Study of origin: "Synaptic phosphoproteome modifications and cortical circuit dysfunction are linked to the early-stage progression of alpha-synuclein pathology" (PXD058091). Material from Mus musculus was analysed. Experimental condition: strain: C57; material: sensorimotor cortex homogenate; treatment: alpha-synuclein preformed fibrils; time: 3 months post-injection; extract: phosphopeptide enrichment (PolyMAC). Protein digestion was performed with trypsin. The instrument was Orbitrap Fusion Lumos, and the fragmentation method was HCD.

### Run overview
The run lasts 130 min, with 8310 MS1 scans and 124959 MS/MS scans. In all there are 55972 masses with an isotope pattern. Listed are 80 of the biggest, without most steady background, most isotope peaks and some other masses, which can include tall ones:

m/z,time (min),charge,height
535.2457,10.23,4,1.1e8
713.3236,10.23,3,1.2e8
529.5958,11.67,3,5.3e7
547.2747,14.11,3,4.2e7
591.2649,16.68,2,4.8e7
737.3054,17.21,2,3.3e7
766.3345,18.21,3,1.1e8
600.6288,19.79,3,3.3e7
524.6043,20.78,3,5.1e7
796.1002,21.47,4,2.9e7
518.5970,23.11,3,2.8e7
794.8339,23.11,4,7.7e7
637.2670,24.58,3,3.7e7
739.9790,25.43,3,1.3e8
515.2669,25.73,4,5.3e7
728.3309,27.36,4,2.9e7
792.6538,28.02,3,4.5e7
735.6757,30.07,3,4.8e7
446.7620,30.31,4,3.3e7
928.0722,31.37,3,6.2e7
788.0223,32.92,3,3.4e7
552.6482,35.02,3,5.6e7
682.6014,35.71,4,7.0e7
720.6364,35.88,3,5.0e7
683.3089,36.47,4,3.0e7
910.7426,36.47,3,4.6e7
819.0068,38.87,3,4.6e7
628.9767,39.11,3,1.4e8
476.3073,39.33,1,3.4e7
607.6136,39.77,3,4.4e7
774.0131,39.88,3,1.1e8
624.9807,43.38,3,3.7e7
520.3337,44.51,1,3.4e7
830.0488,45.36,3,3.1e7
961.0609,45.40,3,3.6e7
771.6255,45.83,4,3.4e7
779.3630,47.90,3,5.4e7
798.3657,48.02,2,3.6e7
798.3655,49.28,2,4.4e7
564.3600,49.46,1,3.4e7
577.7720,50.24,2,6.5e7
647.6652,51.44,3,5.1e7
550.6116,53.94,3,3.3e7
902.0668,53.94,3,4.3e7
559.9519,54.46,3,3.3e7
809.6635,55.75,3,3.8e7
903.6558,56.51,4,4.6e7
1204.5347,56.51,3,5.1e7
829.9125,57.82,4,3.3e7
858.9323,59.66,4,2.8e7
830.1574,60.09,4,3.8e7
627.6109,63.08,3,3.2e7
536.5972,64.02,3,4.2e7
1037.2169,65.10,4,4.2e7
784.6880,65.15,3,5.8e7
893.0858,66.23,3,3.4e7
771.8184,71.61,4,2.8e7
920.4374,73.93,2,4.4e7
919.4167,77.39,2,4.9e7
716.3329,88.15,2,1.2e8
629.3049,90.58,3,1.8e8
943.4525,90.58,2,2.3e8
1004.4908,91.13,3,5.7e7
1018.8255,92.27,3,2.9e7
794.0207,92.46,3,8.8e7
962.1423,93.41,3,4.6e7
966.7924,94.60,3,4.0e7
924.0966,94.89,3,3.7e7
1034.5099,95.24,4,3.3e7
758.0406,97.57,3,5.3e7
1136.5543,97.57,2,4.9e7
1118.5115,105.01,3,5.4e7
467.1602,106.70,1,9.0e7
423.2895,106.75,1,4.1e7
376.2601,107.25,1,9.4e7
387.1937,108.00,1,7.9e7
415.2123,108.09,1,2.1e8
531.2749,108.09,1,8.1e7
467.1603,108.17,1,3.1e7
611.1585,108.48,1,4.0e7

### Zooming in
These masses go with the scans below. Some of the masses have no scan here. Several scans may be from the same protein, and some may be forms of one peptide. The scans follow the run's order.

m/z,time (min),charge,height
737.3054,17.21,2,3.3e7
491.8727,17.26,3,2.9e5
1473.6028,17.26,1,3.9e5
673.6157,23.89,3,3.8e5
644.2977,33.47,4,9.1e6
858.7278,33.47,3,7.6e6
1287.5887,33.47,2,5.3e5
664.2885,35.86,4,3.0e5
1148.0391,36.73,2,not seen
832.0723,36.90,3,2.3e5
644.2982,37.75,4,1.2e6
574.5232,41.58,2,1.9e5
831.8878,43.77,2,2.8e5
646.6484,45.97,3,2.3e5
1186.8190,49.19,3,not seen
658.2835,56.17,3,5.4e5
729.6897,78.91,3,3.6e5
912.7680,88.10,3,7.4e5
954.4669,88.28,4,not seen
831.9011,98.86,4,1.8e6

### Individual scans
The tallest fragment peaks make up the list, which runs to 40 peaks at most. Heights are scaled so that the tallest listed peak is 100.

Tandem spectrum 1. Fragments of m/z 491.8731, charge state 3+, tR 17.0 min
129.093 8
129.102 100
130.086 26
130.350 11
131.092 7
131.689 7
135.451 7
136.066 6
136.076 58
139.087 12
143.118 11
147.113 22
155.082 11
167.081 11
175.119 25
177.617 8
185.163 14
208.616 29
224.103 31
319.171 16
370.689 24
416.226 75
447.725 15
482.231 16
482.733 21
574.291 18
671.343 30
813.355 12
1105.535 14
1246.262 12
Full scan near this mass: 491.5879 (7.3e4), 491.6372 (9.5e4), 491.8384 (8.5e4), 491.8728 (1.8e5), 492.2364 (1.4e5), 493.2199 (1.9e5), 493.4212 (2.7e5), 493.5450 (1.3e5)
Call: SGYSSPGS[Phospho]PGTPGSR (0.90); else SGYSS[Phospho]PGSPGTPGSR (0.05)
Peaks accounted for (first sequence): y1 = 175.119, y3 = 319.171, y4 = 416.226, y4^2 = 208.616, y6 = 574.291, y7 = 671.343, y8-H3PO4^2 = 370.689, y10-H3PO4^2 = 447.725, internal PG = 155.082, imm(Y) = 136.076

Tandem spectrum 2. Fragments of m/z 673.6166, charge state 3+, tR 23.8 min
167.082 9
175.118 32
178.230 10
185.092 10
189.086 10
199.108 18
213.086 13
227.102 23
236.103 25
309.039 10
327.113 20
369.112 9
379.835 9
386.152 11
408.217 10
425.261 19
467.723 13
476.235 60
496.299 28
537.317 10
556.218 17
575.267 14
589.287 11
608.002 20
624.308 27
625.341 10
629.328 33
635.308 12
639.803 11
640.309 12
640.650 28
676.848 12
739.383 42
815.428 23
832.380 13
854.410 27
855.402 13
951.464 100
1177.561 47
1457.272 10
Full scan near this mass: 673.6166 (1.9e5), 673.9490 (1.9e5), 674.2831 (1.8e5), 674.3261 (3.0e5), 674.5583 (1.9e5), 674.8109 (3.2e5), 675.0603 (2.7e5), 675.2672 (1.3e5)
Call: STS[Phospho]PC[Carbamidomethyl]QTPEPDNEAHIR (0.95)
Peaks accounted for: y1 = 175.118, y3 = 425.261, y4 = 496.299, y5 = 625.341, y6 = 739.383, y7 = 854.410, y8 = 951.464, y8^2 = 476.235, y10 = 1177.561, y10^2 = 589.287, y11^2 = 639.803, y14^2 = 832.380, b2 = 189.086, y8-NH3^2 = 467.723, internal PD-CO = 185.092, internal TP = 199.108, internal PD = 213.086, internal PE = 227.102, internal PC[Carbamidomethyl]Q = 386.152, y11^2 13C = 640.309

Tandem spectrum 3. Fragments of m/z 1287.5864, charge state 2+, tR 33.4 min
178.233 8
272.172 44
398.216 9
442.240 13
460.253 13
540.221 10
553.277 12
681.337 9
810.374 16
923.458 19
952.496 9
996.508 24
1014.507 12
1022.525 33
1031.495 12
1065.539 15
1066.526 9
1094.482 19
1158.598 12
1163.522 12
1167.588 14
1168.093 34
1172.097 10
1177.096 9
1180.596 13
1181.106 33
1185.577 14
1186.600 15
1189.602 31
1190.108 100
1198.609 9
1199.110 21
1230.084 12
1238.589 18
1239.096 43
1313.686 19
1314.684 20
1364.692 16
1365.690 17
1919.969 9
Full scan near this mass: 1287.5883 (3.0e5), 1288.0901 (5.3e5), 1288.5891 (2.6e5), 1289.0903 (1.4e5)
Call: AKTDHGAEIVYKS[Phospho]PVVSGDTS[Phospho]PR (0.85)
Peaks accounted for: y2 = 272.172, y4 = 540.221, y10 = 1094.482, b5 = 553.277, b7 = 681.337, b8 = 810.374, b9 = 923.458, b10 = 1022.525, b11 = 1185.577, b12 = 1313.686, y4-H3PO4 = 442.240, y10-H3PO4 = 996.508, y11-H3PO4 = 1163.522, b11-H2O = 1167.588, p-H3PO4^2 = 1238.589, p-H3PO4^2 13C = 1239.096, b12 13C = 1314.684

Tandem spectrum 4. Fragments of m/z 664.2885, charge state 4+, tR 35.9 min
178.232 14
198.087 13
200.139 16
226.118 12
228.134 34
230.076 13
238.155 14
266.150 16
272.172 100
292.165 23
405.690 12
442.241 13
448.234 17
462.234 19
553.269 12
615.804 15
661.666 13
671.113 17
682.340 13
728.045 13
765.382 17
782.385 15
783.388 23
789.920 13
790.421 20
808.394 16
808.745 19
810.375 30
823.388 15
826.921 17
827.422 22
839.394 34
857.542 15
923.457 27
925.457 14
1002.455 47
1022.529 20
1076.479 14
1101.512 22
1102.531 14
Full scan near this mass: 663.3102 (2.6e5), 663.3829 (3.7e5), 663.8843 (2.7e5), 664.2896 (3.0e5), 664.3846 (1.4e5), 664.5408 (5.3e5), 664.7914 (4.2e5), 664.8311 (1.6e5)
Relative to scan 3, the neutral mass is about 79.97 Da heavier. Recurring here: scan 3's b5, b8, b9, b10 and y2.
Call: AKTDHGAEIVYKS[Phospho]PVVS[Phospho]GDTS[Phospho]PR (0.80); else AKTDHGAEIVY[Phospho]KSPVVS[Phospho]GDTS[Phospho]PR (0.05)
Peaks accounted for (first sequence): y2 = 272.172, b2 = 200.139, b5 = 553.269, b8 = 810.375, b8^2 = 405.690, b9 = 923.457, b9^2 = 462.234, b10 = 1022.529, y4-H3PO4 = 442.241, y10-H3PO4 = 1076.479, y18-H3PO4^2 = 1002.455, b15-H3PO4^2 = 789.920, b15-H3PO4^2 13C = 790.421

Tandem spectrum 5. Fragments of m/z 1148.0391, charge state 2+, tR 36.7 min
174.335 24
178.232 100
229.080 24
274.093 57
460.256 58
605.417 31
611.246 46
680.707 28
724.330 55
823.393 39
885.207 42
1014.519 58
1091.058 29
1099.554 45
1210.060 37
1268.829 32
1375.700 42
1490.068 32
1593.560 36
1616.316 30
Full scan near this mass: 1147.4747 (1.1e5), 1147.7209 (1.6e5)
Call: TDHGAEIVYKS[Phospho]PVVSGDTSPR (0.85); else TDHGAEIVY[Phospho]KSPVVSGDTSPR (0.05)
Peaks accounted for (first sequence): y4 = 460.256, y10 = 1014.519, b6 = 611.246, b7 = 724.330, b8 = 823.393

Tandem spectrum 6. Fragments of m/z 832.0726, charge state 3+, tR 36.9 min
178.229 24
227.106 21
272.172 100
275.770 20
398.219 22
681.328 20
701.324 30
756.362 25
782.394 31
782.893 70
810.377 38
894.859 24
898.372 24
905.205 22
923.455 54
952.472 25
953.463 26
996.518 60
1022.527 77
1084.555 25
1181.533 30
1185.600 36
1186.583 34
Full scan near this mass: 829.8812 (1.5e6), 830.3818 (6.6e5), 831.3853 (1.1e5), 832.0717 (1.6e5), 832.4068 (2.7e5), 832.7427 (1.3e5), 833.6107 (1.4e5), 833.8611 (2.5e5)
Relative to scan 3, this peptide measures about 79.96 Da lighter. Shared peaks include that scan's b7, b8, b9, b10, b11 and y2.
Call: AKTDHGAEIVYKSPVVSGDTS[Phospho]PR (0.80)
Peaks accounted for: y2 = 272.172, y8 = 898.372, y11 = 1181.533, b7 = 681.328, b8 = 810.377, b9 = 923.455, b10 = 1022.527, b11 = 1185.600, y7-H3PO4 = 701.324, y10-H3PO4 = 996.518

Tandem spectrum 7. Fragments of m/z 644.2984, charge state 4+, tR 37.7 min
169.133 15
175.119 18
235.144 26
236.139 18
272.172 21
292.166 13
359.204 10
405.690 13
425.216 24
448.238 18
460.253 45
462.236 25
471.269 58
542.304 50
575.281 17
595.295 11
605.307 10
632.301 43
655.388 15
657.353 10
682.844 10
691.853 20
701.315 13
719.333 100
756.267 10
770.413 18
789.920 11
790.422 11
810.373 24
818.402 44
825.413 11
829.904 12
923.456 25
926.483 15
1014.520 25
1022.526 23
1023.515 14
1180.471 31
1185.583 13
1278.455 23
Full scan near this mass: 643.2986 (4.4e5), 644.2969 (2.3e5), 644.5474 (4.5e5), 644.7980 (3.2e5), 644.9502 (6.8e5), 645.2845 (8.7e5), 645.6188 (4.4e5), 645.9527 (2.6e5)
The same neutral mass as scan 3, in a different charge state, but 4 min later. A modification may sit on another residue here, which would move the fragments between the two sites. The peaks in common include that scan's b8, b9, b10 and y2.
Call: AKTDHGAEIVY[Phospho]KS[Phospho]PVVSGDTSPR (0.98)
Peaks accounted for: y1 = 175.119, y2 = 272.172, y3 = 359.204, y4 = 460.253, y5 = 575.281, y6 = 632.301, y7 = 719.333, y8 = 818.402, y10 = 1014.520, b8 = 810.373, b8^2 = 405.690, b9 = 923.456, b9^2 = 462.236, b10 = 1022.526, y7-H2O = 701.315, b15-H3PO4^2 = 829.904

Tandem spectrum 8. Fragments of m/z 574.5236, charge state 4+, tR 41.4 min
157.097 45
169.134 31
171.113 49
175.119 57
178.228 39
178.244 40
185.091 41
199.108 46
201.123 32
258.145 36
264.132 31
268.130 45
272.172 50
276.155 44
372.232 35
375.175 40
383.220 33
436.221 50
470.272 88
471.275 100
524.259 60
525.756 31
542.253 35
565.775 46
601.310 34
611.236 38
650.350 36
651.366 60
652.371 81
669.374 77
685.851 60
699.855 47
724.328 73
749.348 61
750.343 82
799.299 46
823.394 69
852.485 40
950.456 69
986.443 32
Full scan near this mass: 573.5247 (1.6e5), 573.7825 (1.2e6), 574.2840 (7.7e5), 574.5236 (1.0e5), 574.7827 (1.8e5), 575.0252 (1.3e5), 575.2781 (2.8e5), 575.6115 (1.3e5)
The same neutral mass as scan 5, at another charge, but 5 min later. A modification may sit on another residue here, which would move the fragments between the two sites. Shared peaks include scan 5's b6, b7 and b8.
Call: TDHGAEIVYKSPVVSGDTS[Phospho]PR (0.50); else TDHGAEIVYKSPVVS[Phospho]GDTSPR (0.20); else TDHGAEIVYKSPVVSGDT[Phospho]SPR (0.15)
Peaks accounted for (first sequence): y1 = 175.119, y2 = 272.172, y7 = 799.299, b6 = 611.236, b7 = 724.328, b8 = 823.394

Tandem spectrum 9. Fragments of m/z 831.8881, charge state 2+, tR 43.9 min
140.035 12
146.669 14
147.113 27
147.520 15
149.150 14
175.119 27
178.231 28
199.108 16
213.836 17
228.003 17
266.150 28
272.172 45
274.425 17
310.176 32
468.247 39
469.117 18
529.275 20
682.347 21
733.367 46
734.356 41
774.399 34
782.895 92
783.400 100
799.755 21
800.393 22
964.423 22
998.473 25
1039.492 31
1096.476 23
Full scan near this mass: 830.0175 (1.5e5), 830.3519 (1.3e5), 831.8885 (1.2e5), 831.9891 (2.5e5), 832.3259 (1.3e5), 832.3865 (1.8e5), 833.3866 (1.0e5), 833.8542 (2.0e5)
Call: KS[Phospho]QSIDEIDVGTYK (0.55); else KSQS[Phospho]IDEIDVGTYK (0.35)
Peaks accounted for (first sequence): y1 = 147.113, y2 = 310.176, y4 = 468.247, y6 = 682.347, y9 = 1039.492, b9 = 1096.476, b9-H3PO4 = 998.473, p-H3PO4^2 = 782.895, p-H3PO4^2 13C = 783.400

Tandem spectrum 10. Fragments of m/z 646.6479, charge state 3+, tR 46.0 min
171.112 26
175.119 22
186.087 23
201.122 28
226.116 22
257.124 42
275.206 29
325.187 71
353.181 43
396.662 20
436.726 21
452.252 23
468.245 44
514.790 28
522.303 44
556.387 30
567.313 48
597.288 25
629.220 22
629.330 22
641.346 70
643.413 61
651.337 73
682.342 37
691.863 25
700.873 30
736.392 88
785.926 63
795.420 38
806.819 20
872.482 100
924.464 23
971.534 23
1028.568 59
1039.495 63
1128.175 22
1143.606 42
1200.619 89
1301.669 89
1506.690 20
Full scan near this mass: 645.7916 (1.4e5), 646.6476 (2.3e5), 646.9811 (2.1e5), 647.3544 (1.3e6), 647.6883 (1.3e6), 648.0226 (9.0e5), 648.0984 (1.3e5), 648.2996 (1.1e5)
Call: FKKS[Phospho]QSIDEIDVGTYK (0.55); else FKKSQS[Phospho]IDEIDVGTYK (0.30)
Peaks accounted for (first sequence): y4 = 468.245, y5 = 567.313, y6 = 682.342, y7 = 795.420, y8 = 924.464, y9 = 1039.495, y4-NH3^2 = 226.116

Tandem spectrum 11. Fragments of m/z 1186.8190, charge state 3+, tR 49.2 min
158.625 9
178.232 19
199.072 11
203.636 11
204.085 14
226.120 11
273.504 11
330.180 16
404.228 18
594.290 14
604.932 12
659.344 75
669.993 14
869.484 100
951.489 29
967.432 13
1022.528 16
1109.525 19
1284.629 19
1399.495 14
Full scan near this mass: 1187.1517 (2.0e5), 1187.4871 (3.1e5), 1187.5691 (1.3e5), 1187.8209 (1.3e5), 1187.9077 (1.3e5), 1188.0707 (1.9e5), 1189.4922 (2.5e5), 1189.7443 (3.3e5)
Call: SQS[Phospho]ELDDQHDYDSVASDEDTDQEPLPSAGATR (0.15); else SQSELDDQHDYDS[Phospho]VASDEDTDQEPLPSAGATR (0.15); else SQSELDDQHDYDSVAS[Phospho]DEDTDQEPLPSAGATR (0.10); else SQSELDDQHDYDSVASDEDT[Phospho]DQEPLPSAGATR (0.10)
Peaks accounted for (first sequence): y4 = 404.228, y7 = 659.344, y7^2 = 330.180, y9 = 869.484, b2-NH3 = 199.072

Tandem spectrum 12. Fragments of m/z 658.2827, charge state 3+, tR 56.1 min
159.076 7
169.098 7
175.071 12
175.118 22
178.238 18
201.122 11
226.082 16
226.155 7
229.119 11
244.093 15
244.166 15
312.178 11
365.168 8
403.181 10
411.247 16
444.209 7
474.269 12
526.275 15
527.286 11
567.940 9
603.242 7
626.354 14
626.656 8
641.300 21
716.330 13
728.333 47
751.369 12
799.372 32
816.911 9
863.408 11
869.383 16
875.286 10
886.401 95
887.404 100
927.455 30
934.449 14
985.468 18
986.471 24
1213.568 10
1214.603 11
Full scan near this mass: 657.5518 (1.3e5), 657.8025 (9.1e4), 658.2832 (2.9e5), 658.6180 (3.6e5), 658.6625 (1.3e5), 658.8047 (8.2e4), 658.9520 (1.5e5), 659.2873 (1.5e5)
Call: SSS[Phospho]MSSIDLVSASDDVHR (0.35); else SSSMS[Phospho]SIDLVSASDDVHR (0.30); else SSSMSS[Phospho]IDLVSASDDVHR (0.25)
Peaks accounted for (first sequence): y1 = 175.118, y2 = 312.178, y3 = 411.247, y4 = 526.275, y5 = 641.300, y6 = 728.333, y7 = 799.372, y8 = 886.401, y9 = 985.468, b2 = 175.071, b8 = 875.286, y8-NH3 = 869.383, b3-H3PO4 = 244.093, internal SA = 159.076, internal SI = 201.122, internal ID = 229.119, internal SSID = 403.181, y8 13C = 887.404

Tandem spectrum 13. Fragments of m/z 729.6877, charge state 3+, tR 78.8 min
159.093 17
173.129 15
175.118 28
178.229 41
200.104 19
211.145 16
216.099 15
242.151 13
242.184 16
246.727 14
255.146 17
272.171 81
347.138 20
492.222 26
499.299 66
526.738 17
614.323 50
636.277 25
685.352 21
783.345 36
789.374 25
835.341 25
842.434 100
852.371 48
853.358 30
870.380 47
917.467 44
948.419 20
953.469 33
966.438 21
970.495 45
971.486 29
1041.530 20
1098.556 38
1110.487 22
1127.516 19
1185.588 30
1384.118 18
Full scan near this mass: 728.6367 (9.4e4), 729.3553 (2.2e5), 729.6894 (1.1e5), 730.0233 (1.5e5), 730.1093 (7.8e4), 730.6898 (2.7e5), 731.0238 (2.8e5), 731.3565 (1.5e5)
Call: no peptide assigned

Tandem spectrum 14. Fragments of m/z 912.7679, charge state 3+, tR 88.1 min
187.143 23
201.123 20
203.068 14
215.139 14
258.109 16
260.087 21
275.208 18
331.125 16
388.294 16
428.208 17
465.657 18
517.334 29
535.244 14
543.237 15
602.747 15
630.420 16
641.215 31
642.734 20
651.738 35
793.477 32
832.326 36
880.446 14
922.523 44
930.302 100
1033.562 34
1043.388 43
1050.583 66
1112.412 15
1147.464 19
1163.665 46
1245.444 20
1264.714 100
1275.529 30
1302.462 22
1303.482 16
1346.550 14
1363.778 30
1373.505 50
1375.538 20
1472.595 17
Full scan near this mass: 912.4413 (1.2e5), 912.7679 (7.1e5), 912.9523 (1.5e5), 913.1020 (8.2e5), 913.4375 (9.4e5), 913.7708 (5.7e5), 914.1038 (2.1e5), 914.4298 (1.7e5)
Call: ARS[Phospho]MDSSDLSDGAVTLQEYLELKK (0.98)
Peaks accounted for: y2 = 275.208, y3 = 388.294, y4 = 517.334, y5 = 630.420, y6 = 793.477, y7 = 922.523, y8 = 1050.583, y9 = 1163.665, y10 = 1264.714, y11 = 1363.778, b5 = 641.215, b8 = 930.302, b8^2 = 465.657, b9 = 1043.388, b11 = 1245.444, b12 = 1302.462, b12^2 = 651.738, b13 = 1373.505, y8-NH3 = 1033.562, b4-H3PO4 = 428.208, b5-H3PO4 = 543.237, b8-H3PO4 = 832.326, b10-H2O = 1112.412, b11-H3PO4 = 1147.464, b12-H3PO4^2 = 602.747, b12-H2O^2 = 642.734, b13-H3PO4 = 1275.529, internal TL-CO = 187.143, internal LS = 201.123, internal DS = 203.068, internal TL = 215.139, internal QE = 258.109, internal SDG = 260.087, internal SDGA = 331.125

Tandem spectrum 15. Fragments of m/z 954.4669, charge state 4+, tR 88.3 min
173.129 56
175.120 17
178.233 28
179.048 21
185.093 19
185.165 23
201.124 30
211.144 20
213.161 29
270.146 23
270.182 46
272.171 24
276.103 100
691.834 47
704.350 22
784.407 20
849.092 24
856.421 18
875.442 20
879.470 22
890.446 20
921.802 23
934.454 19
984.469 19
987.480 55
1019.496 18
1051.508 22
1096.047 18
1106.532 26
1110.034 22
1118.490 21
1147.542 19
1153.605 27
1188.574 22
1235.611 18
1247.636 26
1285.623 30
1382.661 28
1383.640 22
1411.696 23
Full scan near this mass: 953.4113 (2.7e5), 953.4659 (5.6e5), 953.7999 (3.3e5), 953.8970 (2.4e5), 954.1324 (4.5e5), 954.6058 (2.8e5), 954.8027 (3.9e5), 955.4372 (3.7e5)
Call: IVGVPLELEQSTHRHT[Phospho]PETEVPPSNPWQNWTR (0.55); else IVGVPLELEQS[Phospho]THRHTPETEVPPSNPWQNWTR (0.20); else IVGVPLELEQST[Phospho]HRHTPETEVPPSNPWQNWTR (0.10); else IVGVPLELEQSTHRHTPET[Phospho]EVPPSNPWQNWTR (0.05)
Peaks accounted for (first sequence): y1 = 175.120, y5 = 704.350, y7 = 987.480, y9 = 1188.574, y10 = 1285.623, y11 = 1382.661, y11^2 = 691.834, y14^2 = 856.421, b2 = 213.161, b3 = 270.182, a2 = 185.165

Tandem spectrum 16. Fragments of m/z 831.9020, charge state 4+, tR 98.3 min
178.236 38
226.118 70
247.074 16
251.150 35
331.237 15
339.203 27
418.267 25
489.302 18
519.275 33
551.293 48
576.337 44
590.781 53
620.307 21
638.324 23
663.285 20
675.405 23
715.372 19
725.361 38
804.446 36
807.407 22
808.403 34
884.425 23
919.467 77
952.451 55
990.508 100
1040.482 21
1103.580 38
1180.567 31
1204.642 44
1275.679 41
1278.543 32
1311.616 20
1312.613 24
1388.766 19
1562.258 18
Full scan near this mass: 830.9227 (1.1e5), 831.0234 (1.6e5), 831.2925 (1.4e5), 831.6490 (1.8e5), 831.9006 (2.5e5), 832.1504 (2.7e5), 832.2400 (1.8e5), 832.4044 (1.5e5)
Call: HLSNVSSTGS[Phospho]IDMVDSPQLATLADEVSASLAK selected as M+1 (0.55); else HLSNVSST[Phospho]GSIDMVDSPQLATLADEVSASLAK selected as M+1 (0.25); else HLSNVSS[Phospho]TGSIDMVDSPQLATLADEVSASLAK selected as M+1 (0.15)
Peaks accounted for (first sequence): y3 = 331.237, y4 = 418.267, y5 = 489.302, y6 = 576.337, y7 = 675.405, y8 = 804.446, y9 = 919.467, y10 = 990.508, y11 = 1103.580, y12 = 1204.642, y13 = 1275.679, y14 = 1388.766, b2 = 251.150, b5 = 551.293, b6 = 638.324, b7 = 725.361, b12 = 1278.543, b6-H2O = 620.307, b8-H2O = 808.403, b10-H3PO4 = 952.451, b12-H3PO4 = 1180.567, b12-H3PO4^2 = 590.781, b13-H3PO4 = 1311.616, internal PQ = 226.118, internal DM = 247.074, internal PQL = 339.203, b13-H3PO4 13C = 1312.613

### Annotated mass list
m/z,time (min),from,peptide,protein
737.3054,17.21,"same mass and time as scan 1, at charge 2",SGYSSPGS[Phospho]PGTPGSR (site uncertain),Mapt
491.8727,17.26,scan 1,SGYSSPGS[Phospho]PGTPGSR (site uncertain),Mapt
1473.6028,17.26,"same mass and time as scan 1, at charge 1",SGYSSPGS[Phospho]PGTPGSR (site uncertain),Mapt
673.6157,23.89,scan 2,STS[Phospho]PC[Carbamidomethyl]QTPEPDNEAHIR,Usp20
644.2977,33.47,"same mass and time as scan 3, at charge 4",AKTDHGAEIVYKS[Phospho]PVVSGDTS[Phospho]PR,Mapt
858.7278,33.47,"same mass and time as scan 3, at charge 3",AKTDHGAEIVYKS[Phospho]PVVSGDTS[Phospho]PR,Mapt
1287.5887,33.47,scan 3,AKTDHGAEIVYKS[Phospho]PVVSGDTS[Phospho]PR,Mapt
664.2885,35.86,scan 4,AKTDHGAEIVYKS[Phospho]PVVS[Phospho]GDTS[Phospho]PR (site uncertain),Mapt
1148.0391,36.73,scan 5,TDHGAEIVYKS[Phospho]PVVSGDTSPR (site uncertain),Mapt
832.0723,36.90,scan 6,AKTDHGAEIVYKSPVVSGDTS[Phospho]PR (uncertain),"Mapt, if the peptide is right"
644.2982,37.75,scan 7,AKTDHGAEIVY[Phospho]KS[Phospho]PVVSGDTSPR,Mapt
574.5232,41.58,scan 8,TDHGAEIVYKSPVVSGDTS[Phospho]PR (site uncertain),Mapt
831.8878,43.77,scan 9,KS[Phospho]QSIDEIDVGTYK (site uncertain),Lrrc7
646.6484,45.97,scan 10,FKKS[Phospho]QSIDEIDVGTYK (site uncertain),Lrrc7
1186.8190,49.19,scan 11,SQS[Phospho]ELDDQHDYDSVASDEDTDQEPLPSAGATR (only a guess),"Git1, if the peptide is right"
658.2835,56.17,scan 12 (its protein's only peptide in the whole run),SSS[Phospho]MSSIDLVSASDDVHR (site uncertain),Cert1 (rests on one peptide)
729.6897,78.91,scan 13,no label,-
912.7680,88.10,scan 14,ARS[Phospho]MDSSDLSDGAVTLQEYLELKK,Git1
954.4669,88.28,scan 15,IVGVPLELEQSTHRHT[Phospho]PETEVPPSNPWQNWTR (site uncertain),Lrrc7
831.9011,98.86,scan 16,HLSNVSSTGS[Phospho]IDMVDSPQLATLADEVSASLAK selected as M+1 (site uncertain),Mapt

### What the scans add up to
- Scans 1, 3, 4, 5, 7, 8 and 16: 4 peptides of Microtubule-associated protein tau (Mapt, P10637). These scans cover residues 487-501 and 676-730 of its 733 residues. Scan 6 may belong here too.
- Scans 9, 10 and 15: 3 peptides of Leucine-rich repeat-containing protein 7 (Lrrc7, Q80TE7). These scans cover residues 816-847 and 944-959 of its 1490 residues.